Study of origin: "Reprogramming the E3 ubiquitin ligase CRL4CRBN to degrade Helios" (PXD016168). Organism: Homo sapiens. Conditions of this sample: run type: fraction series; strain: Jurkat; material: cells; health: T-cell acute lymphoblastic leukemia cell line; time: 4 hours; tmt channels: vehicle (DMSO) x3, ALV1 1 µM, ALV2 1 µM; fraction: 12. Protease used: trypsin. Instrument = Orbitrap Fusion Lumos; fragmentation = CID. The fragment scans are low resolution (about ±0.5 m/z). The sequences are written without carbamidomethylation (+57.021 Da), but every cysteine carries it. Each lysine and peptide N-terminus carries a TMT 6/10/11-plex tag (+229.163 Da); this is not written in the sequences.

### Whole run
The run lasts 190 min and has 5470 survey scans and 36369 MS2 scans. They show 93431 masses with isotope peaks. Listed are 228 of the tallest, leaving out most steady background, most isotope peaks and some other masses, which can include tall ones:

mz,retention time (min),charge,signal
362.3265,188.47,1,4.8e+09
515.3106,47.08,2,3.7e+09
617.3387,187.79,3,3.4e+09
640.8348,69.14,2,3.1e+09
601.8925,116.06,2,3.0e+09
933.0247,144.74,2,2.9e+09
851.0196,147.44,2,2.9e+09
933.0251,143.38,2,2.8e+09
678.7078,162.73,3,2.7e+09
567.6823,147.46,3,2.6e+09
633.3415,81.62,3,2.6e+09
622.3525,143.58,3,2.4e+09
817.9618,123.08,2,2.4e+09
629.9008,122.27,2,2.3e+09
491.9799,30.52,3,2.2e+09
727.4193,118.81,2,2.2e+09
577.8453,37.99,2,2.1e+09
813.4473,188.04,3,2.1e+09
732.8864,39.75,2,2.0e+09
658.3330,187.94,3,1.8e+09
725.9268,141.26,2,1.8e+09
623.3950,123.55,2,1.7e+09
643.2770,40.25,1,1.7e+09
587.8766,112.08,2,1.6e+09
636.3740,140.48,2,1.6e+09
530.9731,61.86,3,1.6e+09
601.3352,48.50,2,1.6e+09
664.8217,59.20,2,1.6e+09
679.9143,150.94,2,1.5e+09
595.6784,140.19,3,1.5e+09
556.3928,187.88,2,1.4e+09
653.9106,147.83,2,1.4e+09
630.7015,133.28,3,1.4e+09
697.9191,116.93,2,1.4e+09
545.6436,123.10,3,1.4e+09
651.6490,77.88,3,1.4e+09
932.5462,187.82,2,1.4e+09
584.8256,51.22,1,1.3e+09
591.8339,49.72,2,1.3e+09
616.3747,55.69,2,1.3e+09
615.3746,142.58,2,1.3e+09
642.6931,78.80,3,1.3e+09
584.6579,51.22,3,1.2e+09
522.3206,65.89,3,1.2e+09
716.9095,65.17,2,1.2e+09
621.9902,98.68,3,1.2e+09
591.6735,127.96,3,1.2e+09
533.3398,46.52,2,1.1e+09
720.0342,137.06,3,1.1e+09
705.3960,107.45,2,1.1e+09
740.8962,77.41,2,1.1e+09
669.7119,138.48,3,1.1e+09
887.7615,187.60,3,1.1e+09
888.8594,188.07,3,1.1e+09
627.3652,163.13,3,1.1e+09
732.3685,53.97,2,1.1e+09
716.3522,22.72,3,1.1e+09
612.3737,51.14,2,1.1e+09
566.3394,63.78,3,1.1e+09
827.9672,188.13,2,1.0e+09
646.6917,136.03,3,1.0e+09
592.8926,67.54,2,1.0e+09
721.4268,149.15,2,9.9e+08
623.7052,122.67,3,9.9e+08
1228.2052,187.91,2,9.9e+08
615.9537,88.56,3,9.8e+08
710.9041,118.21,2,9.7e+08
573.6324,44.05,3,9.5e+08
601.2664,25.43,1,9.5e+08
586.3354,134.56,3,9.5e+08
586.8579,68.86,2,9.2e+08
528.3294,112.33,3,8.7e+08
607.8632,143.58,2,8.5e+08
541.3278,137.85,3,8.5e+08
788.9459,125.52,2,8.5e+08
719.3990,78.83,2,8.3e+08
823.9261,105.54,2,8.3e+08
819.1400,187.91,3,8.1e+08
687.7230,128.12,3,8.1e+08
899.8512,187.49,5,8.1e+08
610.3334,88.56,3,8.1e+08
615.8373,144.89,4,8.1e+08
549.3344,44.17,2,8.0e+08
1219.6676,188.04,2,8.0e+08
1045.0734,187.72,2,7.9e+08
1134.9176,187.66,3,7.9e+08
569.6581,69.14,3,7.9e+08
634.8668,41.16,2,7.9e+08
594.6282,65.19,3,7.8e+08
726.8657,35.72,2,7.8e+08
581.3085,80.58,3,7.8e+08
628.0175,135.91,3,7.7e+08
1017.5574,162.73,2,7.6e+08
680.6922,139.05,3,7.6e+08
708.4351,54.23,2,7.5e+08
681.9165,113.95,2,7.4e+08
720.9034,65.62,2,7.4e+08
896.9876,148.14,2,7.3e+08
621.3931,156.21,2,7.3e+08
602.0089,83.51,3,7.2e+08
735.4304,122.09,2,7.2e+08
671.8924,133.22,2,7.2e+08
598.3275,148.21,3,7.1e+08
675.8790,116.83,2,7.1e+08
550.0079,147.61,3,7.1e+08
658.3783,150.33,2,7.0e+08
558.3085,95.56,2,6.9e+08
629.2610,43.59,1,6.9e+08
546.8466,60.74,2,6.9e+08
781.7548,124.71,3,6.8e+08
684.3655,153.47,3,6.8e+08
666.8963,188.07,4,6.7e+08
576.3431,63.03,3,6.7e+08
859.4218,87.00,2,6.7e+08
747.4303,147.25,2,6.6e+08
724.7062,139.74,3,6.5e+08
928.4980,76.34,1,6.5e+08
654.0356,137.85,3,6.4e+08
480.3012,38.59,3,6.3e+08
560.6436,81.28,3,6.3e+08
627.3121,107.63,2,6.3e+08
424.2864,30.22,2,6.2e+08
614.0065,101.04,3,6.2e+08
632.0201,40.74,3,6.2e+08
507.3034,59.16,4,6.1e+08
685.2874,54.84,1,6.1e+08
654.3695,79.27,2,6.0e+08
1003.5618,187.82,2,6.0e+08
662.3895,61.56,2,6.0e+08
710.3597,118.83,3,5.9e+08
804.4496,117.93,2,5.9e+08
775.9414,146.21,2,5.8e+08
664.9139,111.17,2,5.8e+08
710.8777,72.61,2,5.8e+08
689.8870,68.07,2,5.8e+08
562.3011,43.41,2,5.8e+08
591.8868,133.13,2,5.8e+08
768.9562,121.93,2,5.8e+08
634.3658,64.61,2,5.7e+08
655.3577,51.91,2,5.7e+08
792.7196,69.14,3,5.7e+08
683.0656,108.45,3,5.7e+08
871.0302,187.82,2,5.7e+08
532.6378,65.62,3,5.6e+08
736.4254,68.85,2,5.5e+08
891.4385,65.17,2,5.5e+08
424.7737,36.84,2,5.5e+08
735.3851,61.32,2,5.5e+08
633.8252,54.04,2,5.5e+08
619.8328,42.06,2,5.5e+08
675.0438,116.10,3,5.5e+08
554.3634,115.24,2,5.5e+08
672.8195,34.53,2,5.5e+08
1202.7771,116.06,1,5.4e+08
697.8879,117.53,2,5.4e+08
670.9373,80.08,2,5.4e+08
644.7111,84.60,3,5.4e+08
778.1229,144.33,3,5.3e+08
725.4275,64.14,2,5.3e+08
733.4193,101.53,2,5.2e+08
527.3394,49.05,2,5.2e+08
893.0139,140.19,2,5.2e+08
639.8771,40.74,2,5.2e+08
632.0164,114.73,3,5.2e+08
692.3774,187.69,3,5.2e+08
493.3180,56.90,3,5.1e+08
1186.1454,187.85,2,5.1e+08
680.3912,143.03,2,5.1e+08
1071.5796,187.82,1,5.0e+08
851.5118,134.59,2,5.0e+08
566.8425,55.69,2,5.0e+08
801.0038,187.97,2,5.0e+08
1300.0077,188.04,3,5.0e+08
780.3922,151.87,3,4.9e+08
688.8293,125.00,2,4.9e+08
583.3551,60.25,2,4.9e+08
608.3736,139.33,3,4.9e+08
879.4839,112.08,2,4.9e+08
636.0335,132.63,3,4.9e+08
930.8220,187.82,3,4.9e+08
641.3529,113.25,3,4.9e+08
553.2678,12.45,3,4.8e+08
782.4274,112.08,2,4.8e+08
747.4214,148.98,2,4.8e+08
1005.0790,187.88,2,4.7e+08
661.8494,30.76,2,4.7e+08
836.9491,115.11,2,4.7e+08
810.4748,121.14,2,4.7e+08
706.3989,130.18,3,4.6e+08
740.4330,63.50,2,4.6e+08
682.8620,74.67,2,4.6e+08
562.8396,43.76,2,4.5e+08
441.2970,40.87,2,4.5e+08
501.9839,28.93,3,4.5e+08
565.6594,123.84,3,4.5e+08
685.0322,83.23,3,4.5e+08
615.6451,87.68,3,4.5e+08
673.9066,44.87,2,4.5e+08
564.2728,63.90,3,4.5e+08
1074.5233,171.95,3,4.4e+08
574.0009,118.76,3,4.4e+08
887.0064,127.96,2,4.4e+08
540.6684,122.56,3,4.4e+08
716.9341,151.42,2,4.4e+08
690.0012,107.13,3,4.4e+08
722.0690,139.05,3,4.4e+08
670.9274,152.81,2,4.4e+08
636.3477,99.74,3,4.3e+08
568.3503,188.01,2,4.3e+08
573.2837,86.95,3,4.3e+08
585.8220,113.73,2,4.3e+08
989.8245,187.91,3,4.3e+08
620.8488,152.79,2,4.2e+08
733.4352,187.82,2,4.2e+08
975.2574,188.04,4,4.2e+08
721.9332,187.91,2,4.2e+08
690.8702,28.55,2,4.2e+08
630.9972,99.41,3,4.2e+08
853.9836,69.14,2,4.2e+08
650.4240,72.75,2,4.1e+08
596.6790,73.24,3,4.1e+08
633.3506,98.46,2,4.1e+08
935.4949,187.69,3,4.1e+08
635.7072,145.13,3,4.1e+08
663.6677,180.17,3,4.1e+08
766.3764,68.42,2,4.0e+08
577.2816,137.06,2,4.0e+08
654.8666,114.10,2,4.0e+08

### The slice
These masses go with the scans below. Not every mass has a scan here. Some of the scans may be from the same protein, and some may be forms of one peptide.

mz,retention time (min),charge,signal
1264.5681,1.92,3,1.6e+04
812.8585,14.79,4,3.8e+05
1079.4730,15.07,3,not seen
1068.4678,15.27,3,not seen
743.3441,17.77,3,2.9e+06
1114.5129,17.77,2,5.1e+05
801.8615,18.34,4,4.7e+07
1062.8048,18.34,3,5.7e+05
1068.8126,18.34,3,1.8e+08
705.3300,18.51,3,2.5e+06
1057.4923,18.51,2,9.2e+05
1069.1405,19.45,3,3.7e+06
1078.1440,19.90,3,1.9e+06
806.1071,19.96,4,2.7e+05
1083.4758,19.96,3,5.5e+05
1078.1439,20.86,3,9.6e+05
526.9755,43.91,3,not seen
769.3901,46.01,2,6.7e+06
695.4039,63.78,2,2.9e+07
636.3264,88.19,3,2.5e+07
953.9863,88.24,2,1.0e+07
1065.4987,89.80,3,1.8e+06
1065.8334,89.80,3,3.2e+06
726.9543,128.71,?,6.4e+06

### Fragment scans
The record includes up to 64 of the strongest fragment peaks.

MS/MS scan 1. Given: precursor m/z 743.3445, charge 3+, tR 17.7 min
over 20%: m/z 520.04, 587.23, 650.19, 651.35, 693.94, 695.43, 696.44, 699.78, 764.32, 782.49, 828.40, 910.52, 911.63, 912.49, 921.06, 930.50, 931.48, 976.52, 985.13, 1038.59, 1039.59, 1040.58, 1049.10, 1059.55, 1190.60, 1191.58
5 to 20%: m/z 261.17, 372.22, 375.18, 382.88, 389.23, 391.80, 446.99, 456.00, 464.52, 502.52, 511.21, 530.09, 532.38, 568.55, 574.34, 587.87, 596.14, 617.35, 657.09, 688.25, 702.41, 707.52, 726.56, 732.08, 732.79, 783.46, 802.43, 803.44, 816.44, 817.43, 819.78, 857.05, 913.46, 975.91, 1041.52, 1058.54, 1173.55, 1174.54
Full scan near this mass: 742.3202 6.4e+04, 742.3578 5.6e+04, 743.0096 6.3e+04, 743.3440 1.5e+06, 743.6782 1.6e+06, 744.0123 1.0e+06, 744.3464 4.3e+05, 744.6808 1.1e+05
Sequence: QSSYSQQPYNNQGQQQN (very high, 99%)
Protein: TATA-binding protein-associated factor 2N (TAF15, Q92804)
Peak identities:
b_16-H2O++	1039.59
b_7++	520.04
b_7	1038.59
b_4	695.43
y_10	1190.60
b_6	910.52
y_8	930.50
b_9++	650.19
b_4 M+1	696.44
b_5	782.49
y_7	816.44
y_5	574.34
y_10-NH3	1173.55
y_3	389.23
b_3	532.38
y_6	702.41
b_5 M+1	783.46
y_2	261.17
b_8++	568.55
y_7 M+1	817.43
y_3-NH3	372.22

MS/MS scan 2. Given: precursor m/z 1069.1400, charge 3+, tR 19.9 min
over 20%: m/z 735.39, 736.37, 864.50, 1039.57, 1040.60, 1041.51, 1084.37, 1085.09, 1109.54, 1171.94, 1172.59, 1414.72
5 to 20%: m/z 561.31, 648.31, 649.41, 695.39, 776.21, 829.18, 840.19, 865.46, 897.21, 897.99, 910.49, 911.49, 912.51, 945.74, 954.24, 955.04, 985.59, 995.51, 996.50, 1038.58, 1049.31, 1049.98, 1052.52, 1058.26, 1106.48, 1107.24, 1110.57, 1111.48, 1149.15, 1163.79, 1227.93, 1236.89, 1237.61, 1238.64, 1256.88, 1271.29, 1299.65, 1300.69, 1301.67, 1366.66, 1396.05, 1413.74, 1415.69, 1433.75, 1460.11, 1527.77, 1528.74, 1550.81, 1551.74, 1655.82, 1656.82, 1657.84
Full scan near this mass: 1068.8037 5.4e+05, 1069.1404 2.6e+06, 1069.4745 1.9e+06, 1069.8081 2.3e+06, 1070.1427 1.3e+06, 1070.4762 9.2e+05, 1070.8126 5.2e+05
Sequence: QSSYSQQPYN[+0.9840]NQGQQQNMESSGSQGGR (low, 40%); else QSSYSQ[+0.9840]QPYNNQGQQQNMESSGSQGGR (very low, 15%); else QSSYSQQ[+0.9840]PYNNQGQQQNMESSGSQGGR (very low, 15%); else QSSYSQQPYNN[+0.9840]QGQQQNMESSGSQGGR (very low, 10%)
Protein: TATA-binding protein-associated factor 2N (TAF15, Q92804), if the peptide is right
Peak identities for the first candidate:
y_8	735.39
y_20++	1084.37
y_9	864.50
y_8 M+1	736.37
b_18++	1171.94
y_11	1109.54
y_11 M+1	1110.57
y_17++	897.21
y_15++	776.21
y_10	995.51
b_10	1413.74
y_9 M+1	865.46
y_7	648.31
y_6	561.31
b_7	1038.58
b_4	695.39
y_12	1237.61
b_6	910.49
y_12 M+1	1238.64
y_10 M+1	996.50
b_11	1527.77
y_16++	840.19
b_11 M+1	1528.74
b_16++	1049.31
y_15	1550.81
b_12	1655.82
y_7 M+1	649.41

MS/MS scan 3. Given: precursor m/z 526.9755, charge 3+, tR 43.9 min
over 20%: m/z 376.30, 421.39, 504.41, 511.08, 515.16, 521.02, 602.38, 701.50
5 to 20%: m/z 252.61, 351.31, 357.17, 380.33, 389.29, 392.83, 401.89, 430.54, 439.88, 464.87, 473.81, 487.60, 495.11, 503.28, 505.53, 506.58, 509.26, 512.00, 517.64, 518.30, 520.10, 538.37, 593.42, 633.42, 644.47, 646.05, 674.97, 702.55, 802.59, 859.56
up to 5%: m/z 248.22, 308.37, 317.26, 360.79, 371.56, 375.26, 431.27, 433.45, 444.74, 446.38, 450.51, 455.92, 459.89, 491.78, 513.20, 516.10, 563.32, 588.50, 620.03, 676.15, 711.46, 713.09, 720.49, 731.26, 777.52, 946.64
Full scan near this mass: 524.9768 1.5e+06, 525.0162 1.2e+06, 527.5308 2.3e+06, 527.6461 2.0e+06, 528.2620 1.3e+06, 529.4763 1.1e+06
Sequence: SVSVVTGSEQK (very high, 99%)
Protein: Centrosomal protein of 131 kDa (CEP131, Q9UPN4)
Peak identities:
y_2	504.41
precursor-H2O+++	521.02
y_1	376.30
b_5	701.50
b_7-H2O++	421.39
b_4 or b_10++	602.38
b_6++	401.89
b_8-H2O++	464.87
b_8++	473.81
b_6	802.59
y_6++	439.88
b_6-H2O++	392.83
b_7++	430.54
y_2 M+1	505.53
y_5-H2O++	380.33
b_7	859.56
y_5++	389.29
y_3	633.42
b_5 M+1	702.55
b_3	503.28
b_9++	538.37
b_5++	351.31
y_4	720.49
y_5	777.52
b_8	946.64
y_4++	360.79
b_1	317.26

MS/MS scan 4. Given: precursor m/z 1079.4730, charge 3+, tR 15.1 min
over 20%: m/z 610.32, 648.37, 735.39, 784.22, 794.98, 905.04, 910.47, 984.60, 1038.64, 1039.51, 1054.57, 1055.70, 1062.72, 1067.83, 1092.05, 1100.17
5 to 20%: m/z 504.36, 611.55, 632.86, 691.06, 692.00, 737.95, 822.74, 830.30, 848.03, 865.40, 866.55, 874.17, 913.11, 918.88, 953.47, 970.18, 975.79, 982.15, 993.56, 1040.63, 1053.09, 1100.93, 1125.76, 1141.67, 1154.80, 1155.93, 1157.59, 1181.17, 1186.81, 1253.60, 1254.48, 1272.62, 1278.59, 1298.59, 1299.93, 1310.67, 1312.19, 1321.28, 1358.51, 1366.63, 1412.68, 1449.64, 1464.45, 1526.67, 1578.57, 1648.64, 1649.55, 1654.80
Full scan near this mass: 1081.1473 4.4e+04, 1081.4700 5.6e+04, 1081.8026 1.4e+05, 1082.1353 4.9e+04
Sequence: QSSYSQQPYNNQGQQQNM[+31.9898]ESSGSQGGR (low, 40%)
Protein: TATA-binding protein-associated factor 2N (TAF15, Q92804), if the peptide is right
Peak identities:
b_7	1038.64
y_20++	1100.17
b_7 M+1	1039.51
b_15++	984.60
y_7	648.37
y_8	735.39
b_6	910.47
b_12	1654.80
b_10	1412.68
y_18++	970.18
b_9	1298.59
y_5 or a_3	504.36
b_11	1526.67
y_17++	913.11

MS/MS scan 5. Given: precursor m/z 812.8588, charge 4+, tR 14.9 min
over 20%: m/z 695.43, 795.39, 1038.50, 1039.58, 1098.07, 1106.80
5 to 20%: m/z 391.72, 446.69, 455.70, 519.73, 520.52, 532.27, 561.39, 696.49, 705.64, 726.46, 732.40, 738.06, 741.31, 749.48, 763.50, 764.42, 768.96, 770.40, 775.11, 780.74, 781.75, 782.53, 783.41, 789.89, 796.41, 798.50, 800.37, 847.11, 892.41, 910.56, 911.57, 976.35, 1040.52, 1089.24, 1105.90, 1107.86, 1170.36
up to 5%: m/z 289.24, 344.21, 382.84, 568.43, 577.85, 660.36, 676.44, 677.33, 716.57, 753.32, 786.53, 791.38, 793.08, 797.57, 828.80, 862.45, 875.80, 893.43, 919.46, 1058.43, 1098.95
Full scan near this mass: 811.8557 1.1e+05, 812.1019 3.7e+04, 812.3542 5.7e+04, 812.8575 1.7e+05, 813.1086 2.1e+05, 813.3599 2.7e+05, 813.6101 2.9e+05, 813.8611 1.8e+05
Compared with scan 1, this peptide measures about 1020.39 Da heavier. Recurring here: scan 1's b_4, b_5, b_6 and b_7.
Sequence: QSSYSQQPYNNQGQQQNM[+15.9949]ESS[+27.9949]GSQGGR (low, 60%); else QSSYSQQPYNNQGQQQNM[+15.9949]ESSGS[+27.9949]QGGR (very low, 15%); else QSSYSQQPYNNQGQQQNM[+15.9949]ES[+27.9949]SGSQGGR (very low, 15%)
Protein: TATA-binding protein-associated factor 2N (TAF15, Q92804)
Peak identities for the first candidate:
b_4	695.43
b_7	1038.50
b_17++ or y_20++	1105.90
y_10++	520.52
b_5	782.53
y_8	763.50
y_13++	705.64
b_4 M+1	696.49
b_6	910.56
y_9	892.41
b_5 M+1	783.41
y_6	561.39
y_7	676.44
y_3	289.24

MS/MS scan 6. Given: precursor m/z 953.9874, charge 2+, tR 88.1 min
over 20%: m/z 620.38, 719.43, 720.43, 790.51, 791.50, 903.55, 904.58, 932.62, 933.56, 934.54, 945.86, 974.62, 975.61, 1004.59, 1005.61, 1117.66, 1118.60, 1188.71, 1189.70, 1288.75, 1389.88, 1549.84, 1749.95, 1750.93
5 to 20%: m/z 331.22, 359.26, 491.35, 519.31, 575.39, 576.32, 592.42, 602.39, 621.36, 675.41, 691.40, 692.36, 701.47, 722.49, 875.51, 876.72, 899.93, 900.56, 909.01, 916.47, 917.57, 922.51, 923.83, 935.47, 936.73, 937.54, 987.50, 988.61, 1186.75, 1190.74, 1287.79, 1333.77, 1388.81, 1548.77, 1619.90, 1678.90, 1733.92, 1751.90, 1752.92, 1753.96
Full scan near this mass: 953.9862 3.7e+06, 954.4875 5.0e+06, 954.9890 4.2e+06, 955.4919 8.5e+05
Sequence: ECTVALAPNFTANNR (very high, 99%)
Protein: Centrosomal protein of 131 kDa (CEP131, Q9UPN4)
Peak identities:
y_8	933.56
b_6	903.55
b_5	790.51
b_7	974.62
y_9	1004.59
b_4	719.43
y_11	1188.71
b_3	620.38
b_4 M+1	720.43
y_10	1117.66
b_1	359.26
y_8-NH3	916.47
a_4	691.40
b_2	519.31
b_3 M+1	621.36
y_12	1287.79
a_3	592.42
y_13	1388.81
a_6	875.51
b_4-H2O	701.47
y_9-NH3	987.50
y_6	722.49
a_2	491.35
y_5	575.39
y_14	1548.77
b_3-H2O	602.39
a_1	331.22

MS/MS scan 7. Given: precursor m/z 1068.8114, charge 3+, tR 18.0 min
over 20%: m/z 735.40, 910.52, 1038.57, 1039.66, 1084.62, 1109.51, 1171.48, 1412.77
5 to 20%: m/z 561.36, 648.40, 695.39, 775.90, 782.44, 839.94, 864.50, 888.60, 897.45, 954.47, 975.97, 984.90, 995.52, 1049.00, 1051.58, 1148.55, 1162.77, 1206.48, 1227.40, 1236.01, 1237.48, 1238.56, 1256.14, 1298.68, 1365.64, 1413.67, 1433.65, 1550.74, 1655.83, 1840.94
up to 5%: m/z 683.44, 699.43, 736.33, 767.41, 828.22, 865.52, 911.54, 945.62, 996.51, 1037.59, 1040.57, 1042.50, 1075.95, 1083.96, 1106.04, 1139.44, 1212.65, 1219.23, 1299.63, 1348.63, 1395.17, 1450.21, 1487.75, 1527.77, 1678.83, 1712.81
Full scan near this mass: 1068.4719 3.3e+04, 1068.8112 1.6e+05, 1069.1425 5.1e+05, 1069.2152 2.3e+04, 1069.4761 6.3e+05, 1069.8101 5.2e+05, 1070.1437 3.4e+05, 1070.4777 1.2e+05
Against scan 1, this peptide measures about 976.40 Da heavier. Recurring here: scan 1's b_4, b_5, b_6 and b_7. Shifted by that mass: that scan's y_2 to 1237.48 (y_12 here), y_3 to 1365.64 (y_13 here), y_5 to 1550.74 (y_15 here), y_6 to 1678.83 (y_16 here).
Sequence: QSSYSQQPYNNQGQQQNMESSGSQGGR (very high, 99%)
Protein: TATA-binding protein-associated factor 2N (TAF15, Q92804)
Peak identities:
b_7	1038.57
y_8	735.40
b_7 M+1	1039.66
b_10	1412.77
y_11	1109.51
b_6	910.52
b_18++	1171.48
b_9	1298.68
y_9	864.50
y_15++	775.90
y_6	561.36
y_12	1237.48
y_13	1365.64
y_10	995.52
y_7	648.40
b_4	695.39
b_19++	1236.01
b_15++	984.90
y_15	1550.74
y_16++	839.94
b_10 M+1	1413.67
b_5	782.44
y_12 M+1	1238.56
y_13++	683.44
y_16	1678.83
y_10 M+1	996.51
b_9 M+1	1299.63
y_13-NH3	1348.63
y_8 M+1	736.33
y_20++	1083.96
y_9 M+1	865.52

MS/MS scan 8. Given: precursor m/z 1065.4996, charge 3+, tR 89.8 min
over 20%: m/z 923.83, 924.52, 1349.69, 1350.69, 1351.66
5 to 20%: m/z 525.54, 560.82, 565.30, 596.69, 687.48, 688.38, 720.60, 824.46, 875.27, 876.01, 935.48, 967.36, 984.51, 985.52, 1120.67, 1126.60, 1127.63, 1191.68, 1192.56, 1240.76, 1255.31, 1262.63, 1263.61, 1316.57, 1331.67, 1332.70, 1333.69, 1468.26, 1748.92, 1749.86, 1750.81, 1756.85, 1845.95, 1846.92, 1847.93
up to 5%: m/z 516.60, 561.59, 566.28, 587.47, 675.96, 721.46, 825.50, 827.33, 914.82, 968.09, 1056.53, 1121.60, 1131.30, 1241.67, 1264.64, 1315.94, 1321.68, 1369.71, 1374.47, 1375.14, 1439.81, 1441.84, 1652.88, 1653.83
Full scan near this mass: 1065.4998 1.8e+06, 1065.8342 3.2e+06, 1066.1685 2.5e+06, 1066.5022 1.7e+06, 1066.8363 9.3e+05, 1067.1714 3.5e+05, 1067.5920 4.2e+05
Sequence: GYDSGPEGGAAASPPPDAELAACHPAAWSR (high, 90%)
Protein: Proline-rich protein 36 (PRR36, Q9H6K5)
Peak identities:
y_17++	923.83
b_13	1349.69
b_13 M+1	1350.69
y_6	687.48
y_16++	875.27
b_9++	525.54
b_13-H2O	1331.67
y_13++	720.60
y_18++ or y_8-NH3	967.36
b_12	1262.63
y_7	824.46
y_6 M+1	688.38
y_16 M+1	1749.86
b_3	565.30
y_16	1748.92
y_17	1845.95
b_10	1120.67
b_11	1191.68
y_8	984.51
y_10	1126.60
b_7	935.48
y_27++	1315.94
a_13	1321.68
b_27++	1374.47
b_3 M+1	566.28
y_13	1439.81
y_7 M+1	825.50

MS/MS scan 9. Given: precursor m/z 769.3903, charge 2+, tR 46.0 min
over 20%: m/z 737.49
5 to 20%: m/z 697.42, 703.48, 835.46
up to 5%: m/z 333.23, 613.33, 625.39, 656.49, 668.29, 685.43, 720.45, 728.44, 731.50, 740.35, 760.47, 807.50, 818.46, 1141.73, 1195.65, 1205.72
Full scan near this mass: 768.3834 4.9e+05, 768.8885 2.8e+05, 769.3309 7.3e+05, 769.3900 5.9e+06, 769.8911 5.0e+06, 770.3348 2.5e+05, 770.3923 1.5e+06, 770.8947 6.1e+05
Sequence: TM[+15.9949]LEDQLEGTR (high, 90%)
Protein: Girdin (CCDC88A, Q3V6T2)
Peak identities:
y_6	703.48
b_5	835.46
precursor-H2O++	760.47
b_8	1205.72
a_5	807.50
y_3	333.23
y_6-H2O	685.43
b_4	720.45

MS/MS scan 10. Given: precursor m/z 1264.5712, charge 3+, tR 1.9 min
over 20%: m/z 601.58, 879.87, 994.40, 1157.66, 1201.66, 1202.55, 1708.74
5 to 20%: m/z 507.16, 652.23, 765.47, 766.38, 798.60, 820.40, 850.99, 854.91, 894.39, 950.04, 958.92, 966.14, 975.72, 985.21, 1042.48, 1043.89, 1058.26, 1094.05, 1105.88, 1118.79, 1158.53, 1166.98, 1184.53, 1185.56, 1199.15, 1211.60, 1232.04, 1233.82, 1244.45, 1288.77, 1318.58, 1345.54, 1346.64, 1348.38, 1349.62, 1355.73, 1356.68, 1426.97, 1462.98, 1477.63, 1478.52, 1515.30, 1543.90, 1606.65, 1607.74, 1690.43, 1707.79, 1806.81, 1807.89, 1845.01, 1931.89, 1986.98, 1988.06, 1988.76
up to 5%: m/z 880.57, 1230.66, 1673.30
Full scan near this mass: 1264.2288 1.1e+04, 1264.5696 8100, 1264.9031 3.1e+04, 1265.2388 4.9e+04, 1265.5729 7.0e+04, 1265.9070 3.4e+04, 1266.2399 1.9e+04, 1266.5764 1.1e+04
Sequence: unassigned

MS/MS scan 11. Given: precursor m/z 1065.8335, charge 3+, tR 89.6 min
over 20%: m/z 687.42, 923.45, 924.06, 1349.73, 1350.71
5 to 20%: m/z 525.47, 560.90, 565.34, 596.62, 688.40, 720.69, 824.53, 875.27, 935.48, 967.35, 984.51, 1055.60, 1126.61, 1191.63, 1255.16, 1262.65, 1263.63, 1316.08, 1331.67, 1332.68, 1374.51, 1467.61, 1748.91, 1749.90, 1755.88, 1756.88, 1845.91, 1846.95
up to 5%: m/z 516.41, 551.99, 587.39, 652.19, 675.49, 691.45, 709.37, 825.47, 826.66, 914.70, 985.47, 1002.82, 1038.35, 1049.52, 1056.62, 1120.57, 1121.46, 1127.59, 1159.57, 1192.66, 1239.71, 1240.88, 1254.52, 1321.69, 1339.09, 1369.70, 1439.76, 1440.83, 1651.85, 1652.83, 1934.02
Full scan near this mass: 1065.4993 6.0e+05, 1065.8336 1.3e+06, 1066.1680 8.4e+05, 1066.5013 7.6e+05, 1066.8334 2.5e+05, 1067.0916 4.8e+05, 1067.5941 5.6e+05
Sequence: GYDSGPEGGAAASPPPDAELAACHPAAWSR picked at isotope +1 (very high, 99%)
Protein: Proline-rich protein 36 (PRR36, Q9H6K5)
Peak identities:
b_13	1349.73
y_17++	923.45
b_13 M+1	1350.71
y_6	687.42
b_13-H2O	1331.67
y_18++	967.35
y_13++	720.69
y_16++	875.27
b_12	1262.65
b_10++	560.90
b_13-H2O M+1	1332.68
y_17	1845.91
b_3	565.34
b_12 M+1	1263.63
y_27++	1316.08
b_9++	525.47
y_10	1126.61
y_8	984.51
y_7	824.53
y_16	1748.91
b_11	1191.63
y_6 M+1	688.40
b_7	935.48
y_9	1055.60
b_17	1755.88
b_17 M+1	1756.88
b_11 M+1	1192.66
y_15++	826.66
b_10	1120.57
y_15 M+1	1652.83
y_15	1651.85
y_10 M+1	1127.59
b_5	709.37
y_13 M+1	1440.83
y_13	1439.76
y_9 M+1	1056.62
b_10 M+1	1121.46
y_8 M+1	985.47
y_7 M+1	825.47
b_5-H2O	691.45
b_9	1049.52
y_19++	1002.82
y_11	1239.71
a_13	1321.69

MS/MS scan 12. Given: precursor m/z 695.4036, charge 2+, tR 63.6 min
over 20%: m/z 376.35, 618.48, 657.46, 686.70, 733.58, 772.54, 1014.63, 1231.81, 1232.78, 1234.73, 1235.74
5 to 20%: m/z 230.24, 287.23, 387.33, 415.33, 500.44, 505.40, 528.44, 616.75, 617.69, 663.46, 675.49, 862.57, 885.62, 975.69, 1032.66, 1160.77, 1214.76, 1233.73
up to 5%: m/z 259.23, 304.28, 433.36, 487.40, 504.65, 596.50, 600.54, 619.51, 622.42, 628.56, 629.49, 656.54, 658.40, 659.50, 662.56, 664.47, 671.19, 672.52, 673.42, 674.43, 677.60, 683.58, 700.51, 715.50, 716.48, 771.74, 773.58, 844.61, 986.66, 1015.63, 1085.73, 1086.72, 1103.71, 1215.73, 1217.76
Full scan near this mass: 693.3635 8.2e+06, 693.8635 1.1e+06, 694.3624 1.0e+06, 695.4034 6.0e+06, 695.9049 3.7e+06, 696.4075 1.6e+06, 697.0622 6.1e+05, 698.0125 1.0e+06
Sequence: GQLEDLEK (very high, 99%)
Protein: Girdin (CCDC88A, Q3V6T2)
Peak identities:
b_5	772.54
y_3	618.48
b_7	1014.63
y_1	376.35
precursor-H2O++	686.70
b_4	657.46
y_4	733.58
y_5	862.57
y_6	975.69
b_2	415.33
b_3	528.44
b_6	885.62
y_2	505.40
a_3	500.44
b_1	287.23
a_2	387.33
y_5-H2O	844.61
y_7	1103.71
a_4	629.49
b_5 M+1	773.58
y_7-NH3	1086.72
a_7	986.66
b_7 M+1	1015.63
y_3 M+1	619.51
y_4-H2O	715.50
y_7-H2O	1085.73
b_4 M+1	658.40

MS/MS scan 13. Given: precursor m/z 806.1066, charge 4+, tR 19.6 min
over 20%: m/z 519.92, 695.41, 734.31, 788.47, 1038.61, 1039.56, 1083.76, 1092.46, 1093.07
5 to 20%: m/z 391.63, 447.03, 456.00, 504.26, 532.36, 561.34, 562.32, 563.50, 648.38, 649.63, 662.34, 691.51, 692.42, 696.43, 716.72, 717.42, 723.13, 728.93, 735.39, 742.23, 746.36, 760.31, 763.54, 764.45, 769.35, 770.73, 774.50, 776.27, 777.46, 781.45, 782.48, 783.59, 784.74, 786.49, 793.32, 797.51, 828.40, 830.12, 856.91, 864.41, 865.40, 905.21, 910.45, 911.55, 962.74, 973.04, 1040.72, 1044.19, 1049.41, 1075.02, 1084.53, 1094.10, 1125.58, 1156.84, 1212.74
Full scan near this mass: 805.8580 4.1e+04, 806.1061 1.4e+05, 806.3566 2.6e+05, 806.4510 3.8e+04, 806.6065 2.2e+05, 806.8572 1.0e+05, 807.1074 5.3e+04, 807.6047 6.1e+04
Sequence: QSSYSQQPYNN[+0.9840]QGQQQNM[+15.9949]ESSGSQGGR (low, 40%); else QSSYSQQPYN[+0.9840]NQGQQQNM[+15.9949]ESSGSQGGR (very low, 30%); else QSSYSQQPYNNQ[+0.9840]GQQQNM[+15.9949]ESSGSQGGR (very low, 20%)
Protein: TATA-binding protein-associated factor 2N (TAF15, Q92804)
Peak identities for the first candidate:
y_20++	1092.46
b_7	1038.61
b_7++	519.92
b_4	695.41
b_7 M+1	1039.56
y_8	735.39
y_6	561.34
y_13++	691.51
b_5	782.48
y_21++	1156.84
y_7	648.38
y_14-H2O++	746.36
y_8-H2O	717.42
y_18++	962.74
b_4 M+1	696.43
b_3	532.36
b_6	910.45
y_9	864.41
y_11++	563.50
y_19++	1044.19
y_5	504.26
y_11	1125.58
b_13++	856.91
y_6 M+1	562.32

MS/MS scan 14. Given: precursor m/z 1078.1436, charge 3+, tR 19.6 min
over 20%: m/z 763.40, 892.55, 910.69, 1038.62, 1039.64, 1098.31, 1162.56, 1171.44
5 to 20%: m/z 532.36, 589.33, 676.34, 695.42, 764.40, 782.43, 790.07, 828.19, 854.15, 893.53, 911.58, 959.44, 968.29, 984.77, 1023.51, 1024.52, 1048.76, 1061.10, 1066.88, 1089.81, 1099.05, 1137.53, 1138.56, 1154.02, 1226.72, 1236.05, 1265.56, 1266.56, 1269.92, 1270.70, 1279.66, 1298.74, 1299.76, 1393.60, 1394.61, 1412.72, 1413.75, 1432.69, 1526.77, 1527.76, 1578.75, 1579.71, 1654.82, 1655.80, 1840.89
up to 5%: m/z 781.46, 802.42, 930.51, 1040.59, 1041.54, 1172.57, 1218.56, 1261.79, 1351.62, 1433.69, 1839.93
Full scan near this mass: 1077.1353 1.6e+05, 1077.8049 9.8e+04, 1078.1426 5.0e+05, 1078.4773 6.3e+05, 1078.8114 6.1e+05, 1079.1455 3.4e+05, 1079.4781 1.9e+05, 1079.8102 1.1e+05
Compared with scan 7, this peptide measures about 28.00 Da heavier. The peaks in common include that scan's b_4, b_5, b_7, b_9, b_10, b_15++ and b_18++. Moved by the same mass: that scan's y_6 to 589.33, y_7 to 676.34, y_8 to 763.40, y_10 to 1023.51, y_11 to 1137.53.
Sequence: QSSYSQQPYNNQGQQQNMESSGS[+27.9949]QGGR (moderate, 70%); else QSSYSQQPYNNQGQQQNMESS[+27.9949]GSQGGR (very low, 10%)
Protein: TATA-binding protein-associated factor 2N (TAF15, Q92804), if the peptide is right
Peak identities for the first candidate:
b_7	1038.62
y_20++	1098.31
b_7 M+1	1039.64
y_8	763.40
b_18++	1171.44
y_9 or b_6-H2O	892.55
y_11	1137.53
y_18++	968.29
b_10	1412.72
y_23++	1269.92
b_9	1298.74
b_16++	1048.76
b_10 M+1	1413.75
y_15++	790.07
y_16++	854.15
y_12	1265.56
y_7	676.34
y_11 M+1	1138.56
b_4	695.42
b_15++	984.77
y_10	1023.51
y_25++	1394.61
b_12++	828.19
y_13	1393.60
y_6	589.33
b_9 M+1	1299.76
b_5	782.43
y_12 M+1	1266.56
b_11	1526.77
y_10 M+1	1024.52
b_12	1654.82
y_15 M+1	1579.71
y_15	1578.75
b_14 M+1	1840.89
b_11 M+1	1527.76
b_14	1839.93

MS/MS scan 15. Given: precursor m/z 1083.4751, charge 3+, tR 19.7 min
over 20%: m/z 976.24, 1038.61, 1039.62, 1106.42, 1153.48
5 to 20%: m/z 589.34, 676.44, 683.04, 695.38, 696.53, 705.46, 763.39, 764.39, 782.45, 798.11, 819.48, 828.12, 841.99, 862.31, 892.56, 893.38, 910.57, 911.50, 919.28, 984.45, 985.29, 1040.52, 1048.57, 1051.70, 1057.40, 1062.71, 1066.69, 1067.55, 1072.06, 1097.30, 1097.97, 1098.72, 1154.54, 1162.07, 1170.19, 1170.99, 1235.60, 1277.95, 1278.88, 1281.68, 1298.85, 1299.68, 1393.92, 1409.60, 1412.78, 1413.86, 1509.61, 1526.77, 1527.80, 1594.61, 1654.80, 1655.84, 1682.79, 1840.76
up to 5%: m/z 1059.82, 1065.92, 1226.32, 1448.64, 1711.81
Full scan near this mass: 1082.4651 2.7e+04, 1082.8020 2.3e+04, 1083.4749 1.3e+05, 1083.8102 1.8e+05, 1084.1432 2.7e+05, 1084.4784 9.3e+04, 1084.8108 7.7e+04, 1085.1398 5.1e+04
Compared with scan 7, the neutral mass is about 43.99 Da heavier. The peaks in common include that scan's b_4, b_5, b_6, b_7, b_9, b_10 and b_15++. Moved by the same mass, divided by the ion's charge: scan 7's y_11 to 1153.48, y_13 to 1409.60, y_13++ to 705.46, y_15 to 1594.61, y_15++ to 798.11.
Sequence: QSSYSQQPYNNQGQQQNM[+15.9949]ESSGS[+27.9949]QGGR (moderate, 70%); else QSSYSQQPYNNQGQQQNM[+15.9949]ESS[+27.9949]GSQGGR (very low, 10%)
Protein: TATA-binding protein-associated factor 2N (TAF15, Q92804), if the peptide is right
Peak identities for the first candidate:
y_20++	1106.42
b_7	1038.61
b_7 M+1	1039.62
y_18++	976.24
y_11	1153.48
b_6	910.57
y_8	763.39
b_16++ or y_19-H2O++	1048.57
b_9	1298.85
y_17++	919.28
y_6	589.34
y_15++	798.11
b_12++	828.12
y_16++	862.31
b_11 M+1	1527.80
b_4	695.38
b_11	1526.77
y_21++ or b_18-H2O++	1170.19
y_13++	705.46
y_7	676.44
b_10	1412.78
y_11 M+1	1154.54
b_12 M+1	1655.84
b_9 M+1	1299.68
b_6 M+1	911.50
b_25++	1509.61
b_12	1654.80
y_15	1594.61
b_10 M+1	1413.86
y_13	1409.60
b_5	782.45
y_19++	1057.40
b_4 M+1	696.53
b_15++	984.45
b_13	1711.81

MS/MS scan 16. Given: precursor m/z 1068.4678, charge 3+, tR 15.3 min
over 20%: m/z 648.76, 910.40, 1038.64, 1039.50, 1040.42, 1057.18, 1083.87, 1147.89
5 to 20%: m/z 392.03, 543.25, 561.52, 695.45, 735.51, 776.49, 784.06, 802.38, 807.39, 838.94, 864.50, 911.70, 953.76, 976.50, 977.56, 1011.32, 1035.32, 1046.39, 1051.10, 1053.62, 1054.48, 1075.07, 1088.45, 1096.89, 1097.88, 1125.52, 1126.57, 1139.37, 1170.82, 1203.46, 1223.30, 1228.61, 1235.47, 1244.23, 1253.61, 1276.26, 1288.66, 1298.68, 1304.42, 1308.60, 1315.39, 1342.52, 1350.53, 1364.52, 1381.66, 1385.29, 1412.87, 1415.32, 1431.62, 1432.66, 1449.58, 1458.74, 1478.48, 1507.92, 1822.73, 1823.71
Relative to scan 7, the neutral mass is about 1.03 Da lighter. Recurring here: that scan's b_6, b_7, b_9, b_10, y_6, y_8, y_9 and y_20++.
Sequence: QSSYSQQPYNN[-17.0265]QGQQQNM[+15.9949]ESSGSQGGR (low, 50%); else QSSYSQQPYN[-17.0265]NQGQQQNM[+15.9949]ESSGSQGGR (very low, 20%)
Protein: TATA-binding protein-associated factor 2N (TAF15, Q92804), if the peptide is right
Peak identities for the first candidate:
b_7	1038.64
b_7 M+1	1039.50
y_21++	1147.89
y_20++	1083.87
b_6	910.40
b_17-H2O++ or b_17-NH3++	1088.45
b_18++	1170.82
y_11	1125.52
y_15++	784.06
b_5++	392.03
b_4	695.45
b_14	1822.73
y_6	561.52
y_18++	953.76
y_8	735.51
b_9	1298.68
b_19++ or y_12-H2O	1235.47
y_13-NH3	1364.52
y_10	1011.32
y_12	1253.61
y_19++	1035.32
y_6-H2O	543.25
b_10	1412.87
y_9	864.50
y_13	1381.66
b_23-H2O++	1385.29
b_22++	1350.53

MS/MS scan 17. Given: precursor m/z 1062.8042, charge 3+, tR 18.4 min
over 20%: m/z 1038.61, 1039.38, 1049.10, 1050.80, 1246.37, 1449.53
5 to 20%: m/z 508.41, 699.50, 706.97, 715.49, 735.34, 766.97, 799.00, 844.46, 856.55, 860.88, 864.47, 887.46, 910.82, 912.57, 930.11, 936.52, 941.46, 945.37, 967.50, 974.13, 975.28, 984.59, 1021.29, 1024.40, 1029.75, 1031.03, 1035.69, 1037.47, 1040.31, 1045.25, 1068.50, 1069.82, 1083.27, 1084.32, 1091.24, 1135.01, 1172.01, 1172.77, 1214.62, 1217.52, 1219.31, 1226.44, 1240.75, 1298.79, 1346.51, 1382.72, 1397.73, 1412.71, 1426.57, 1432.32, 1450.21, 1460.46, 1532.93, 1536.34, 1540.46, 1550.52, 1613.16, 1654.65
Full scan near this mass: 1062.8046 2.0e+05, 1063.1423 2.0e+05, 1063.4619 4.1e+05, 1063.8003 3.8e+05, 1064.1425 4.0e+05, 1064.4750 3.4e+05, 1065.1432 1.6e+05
Sequence: no confident match

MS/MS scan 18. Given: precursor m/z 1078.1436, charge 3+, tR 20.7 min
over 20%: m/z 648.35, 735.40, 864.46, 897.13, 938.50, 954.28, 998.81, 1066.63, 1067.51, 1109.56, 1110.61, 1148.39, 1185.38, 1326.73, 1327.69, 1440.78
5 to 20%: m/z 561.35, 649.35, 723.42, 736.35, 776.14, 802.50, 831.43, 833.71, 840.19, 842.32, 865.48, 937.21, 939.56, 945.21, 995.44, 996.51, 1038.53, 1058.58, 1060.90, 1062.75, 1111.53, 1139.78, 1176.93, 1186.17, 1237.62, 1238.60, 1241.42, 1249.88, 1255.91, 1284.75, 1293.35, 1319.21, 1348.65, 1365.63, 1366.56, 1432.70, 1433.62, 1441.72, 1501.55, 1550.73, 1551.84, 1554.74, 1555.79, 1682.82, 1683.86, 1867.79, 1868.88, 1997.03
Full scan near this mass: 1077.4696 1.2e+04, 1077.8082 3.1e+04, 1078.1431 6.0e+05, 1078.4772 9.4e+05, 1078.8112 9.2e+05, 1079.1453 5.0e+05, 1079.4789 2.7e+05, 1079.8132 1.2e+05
Sequence: QS[+27.9949]SYSQQPYNNQGQQQNMESSGSQGGR (low, 40%); else QSS[+27.9949]YSQQPYNNQGQQQNMESSGSQGGR (low, 40%); else QSSYS[+27.9949]QQPYNNQGQQQNMESSGSQGGR (very low, 10%)
Protein: TATA-binding protein-associated factor 2N (TAF15, Q92804)
Peak identities for the first candidate:
b_7	1066.63
b_7 M+1	1067.51
y_8	735.40
b_18++	1185.38
y_17++	897.13
y_18++	954.28
y_9	864.46
b_21-H2O++	1327.69
b_6	938.50
y_11	1109.56
b_15++	998.81
b_9	1326.73
y_11 M+1	1110.61
y_7	648.35
b_10	1440.78
y_21++	1148.39
y_13	1365.63
y_12	1237.62
y_6	561.35
y_15++	776.14
y_10	995.44
y_16++	840.19
b_19++	1249.88
y_23++	1255.91
y_15	1550.73
b_12	1682.82
b_12 M+1	1683.86
y_8 M+1	736.35
b_4	723.42
b_10 M+1	1441.72
b_16++	1062.75
b_11	1554.74
b_6 M+1	939.56
y_13 M+1	1366.56
b_11 M+1	1555.79
y_9 M+1	865.48
y_10 M+1	996.51
y_12 M+1	1238.60
b_25++	1501.55
y_15 M+1	1551.84
y_18-H2O++	945.21
b_14	1867.79
y_13-NH3	1348.65
b_20++	1293.35
a_7	1038.53
b_14 M+1	1868.88
y_7 M+1	649.35

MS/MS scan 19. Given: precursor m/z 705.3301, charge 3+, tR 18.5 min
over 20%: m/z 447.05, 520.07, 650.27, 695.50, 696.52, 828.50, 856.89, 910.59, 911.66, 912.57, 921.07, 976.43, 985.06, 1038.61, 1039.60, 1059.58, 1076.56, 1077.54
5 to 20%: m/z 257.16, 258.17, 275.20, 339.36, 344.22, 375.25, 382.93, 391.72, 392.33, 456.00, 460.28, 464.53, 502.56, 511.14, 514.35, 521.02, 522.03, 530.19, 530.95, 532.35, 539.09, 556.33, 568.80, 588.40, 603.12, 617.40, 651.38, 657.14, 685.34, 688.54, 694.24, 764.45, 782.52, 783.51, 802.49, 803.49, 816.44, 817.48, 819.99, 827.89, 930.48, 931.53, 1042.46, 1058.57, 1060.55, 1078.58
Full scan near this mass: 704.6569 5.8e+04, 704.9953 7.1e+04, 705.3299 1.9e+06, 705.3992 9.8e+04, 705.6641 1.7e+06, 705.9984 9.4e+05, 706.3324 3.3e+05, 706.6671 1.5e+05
Compared with scan 1, the neutral mass is about 114.04 Da lighter. Shared peaks include that scan's b_3, b_4, b_5, b_6, b_7, b_7++ and b_9++. Shifted by that mass: scan 1's y_3 to 275.20 (y_2 here), y_5 to 460.28 (y_4 here), y_6 to 588.40 (y_5 here), y_8 to 816.44 (y_7 here), y_10 to 1076.56 (y_9 here).
Sequence: QSSYSQQPYNNQGQQQ (very high, 99%)
Protein: TATA-binding protein-associated factor 2N (TAF15, Q92804)
Peak identities:
b_7++	520.07
b_7	1038.61
y_9	1076.56
b_4	695.50
b_14-H2O++	911.66
b_6	910.59
y_9-NH3	1059.58
b_4 M+1	696.52
b_9++	650.27
b_5	782.52
y_9-NH3 M+1	1060.55
y_7	816.44
y_2	275.20
b_3	532.35
y_4	460.28
b_5 M+1	783.51
y_7 M+1	817.48
y_5	588.40
y_6-NH3	685.34
b_3-H2O	514.35

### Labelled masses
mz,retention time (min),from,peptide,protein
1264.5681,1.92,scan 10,unassigned,-
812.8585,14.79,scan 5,QSSYSQQPYNNQGQQQNM[+15.9949]ESS[+27.9949]GSQGGR (site uncertain),TAF15
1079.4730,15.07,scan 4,QSSYSQQPYNNQGQQQNM[+31.9898]ESSGSQGGR (only a guess),"TAF15, if the peptide is right"
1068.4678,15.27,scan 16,QSSYSQQPYNN[-17.0265]QGQQQNM[+15.9949]ESSGSQGGR (uncertain),"TAF15, if the peptide is right"
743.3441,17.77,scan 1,QSSYSQQPYNNQGQQQN,TAF15
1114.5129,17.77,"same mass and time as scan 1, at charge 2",QSSYSQQPYNNQGQQQN,TAF15
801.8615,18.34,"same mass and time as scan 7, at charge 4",QSSYSQQPYNNQGQQQNMESSGSQGGR,TAF15
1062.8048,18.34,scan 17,unassigned,-
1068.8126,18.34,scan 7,QSSYSQQPYNNQGQQQNMESSGSQGGR,TAF15
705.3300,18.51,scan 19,QSSYSQQPYNNQGQQQ,TAF15
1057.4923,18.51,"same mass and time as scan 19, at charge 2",QSSYSQQPYNNQGQQQ,TAF15
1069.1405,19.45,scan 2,QSSYSQQPYN[+0.9840]NQGQQQNMESSGSQGGR (only a guess),"TAF15, if the peptide is right"
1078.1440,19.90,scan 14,QSSYSQQPYNNQGQQQNMESSGS[+27.9949]QGGR (uncertain),"TAF15, if the peptide is right"
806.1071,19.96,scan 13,QSSYSQQPYNN[+0.9840]QGQQQNM[+15.9949]ESSGSQGGR (site uncertain),TAF15
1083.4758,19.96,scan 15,QSSYSQQPYNNQGQQQNM[+15.9949]ESSGS[+27.9949]QGGR (uncertain),"TAF15, if the peptide is right"
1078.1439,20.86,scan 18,QS[+27.9949]SYSQQPYNNQGQQQNMESSGSQGGR (site uncertain),TAF15
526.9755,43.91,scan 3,SVSVVTGSEQK,CEP131
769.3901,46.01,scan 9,TM[+15.9949]LEDQLEGTR,CCDC88A
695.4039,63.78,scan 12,GQLEDLEK,CCDC88A
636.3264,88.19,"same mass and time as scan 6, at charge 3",ECTVALAPNFTANNR,CEP131
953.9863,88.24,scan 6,ECTVALAPNFTANNR,CEP131
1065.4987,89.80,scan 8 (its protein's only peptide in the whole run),GYDSGPEGGAAASPPPDAELAACHPAAWSR,PRR36 (rests on one peptide)
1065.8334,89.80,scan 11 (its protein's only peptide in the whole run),GYDSGPEGGAAASPPPDAELAACHPAAWSR picked at isotope +1,PRR36 (rests on one peptide)
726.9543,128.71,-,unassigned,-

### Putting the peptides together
- Scans 1, 5, 7, 13, 18 and 19: 3 peptides of TATA-binding protein-associated factor 2N (TAF15, Q92804). These scans cover residues 75-101 of its 592 residues. Scans 2, 4, 14, 15 and 16 may belong here too.
- Scans 3 and 6: 2 peptides of Centrosomal protein of 131 kDa (CEP131, Q9UPN4). These scans cover residues 45-55 and 158-172 of its 1083 residues.
- Scans 9 and 12: 2 peptides of Girdin (CCDC88A, Q3V6T2). These scans cover residues 361-371 and 1210-1217 of its 1871 residues.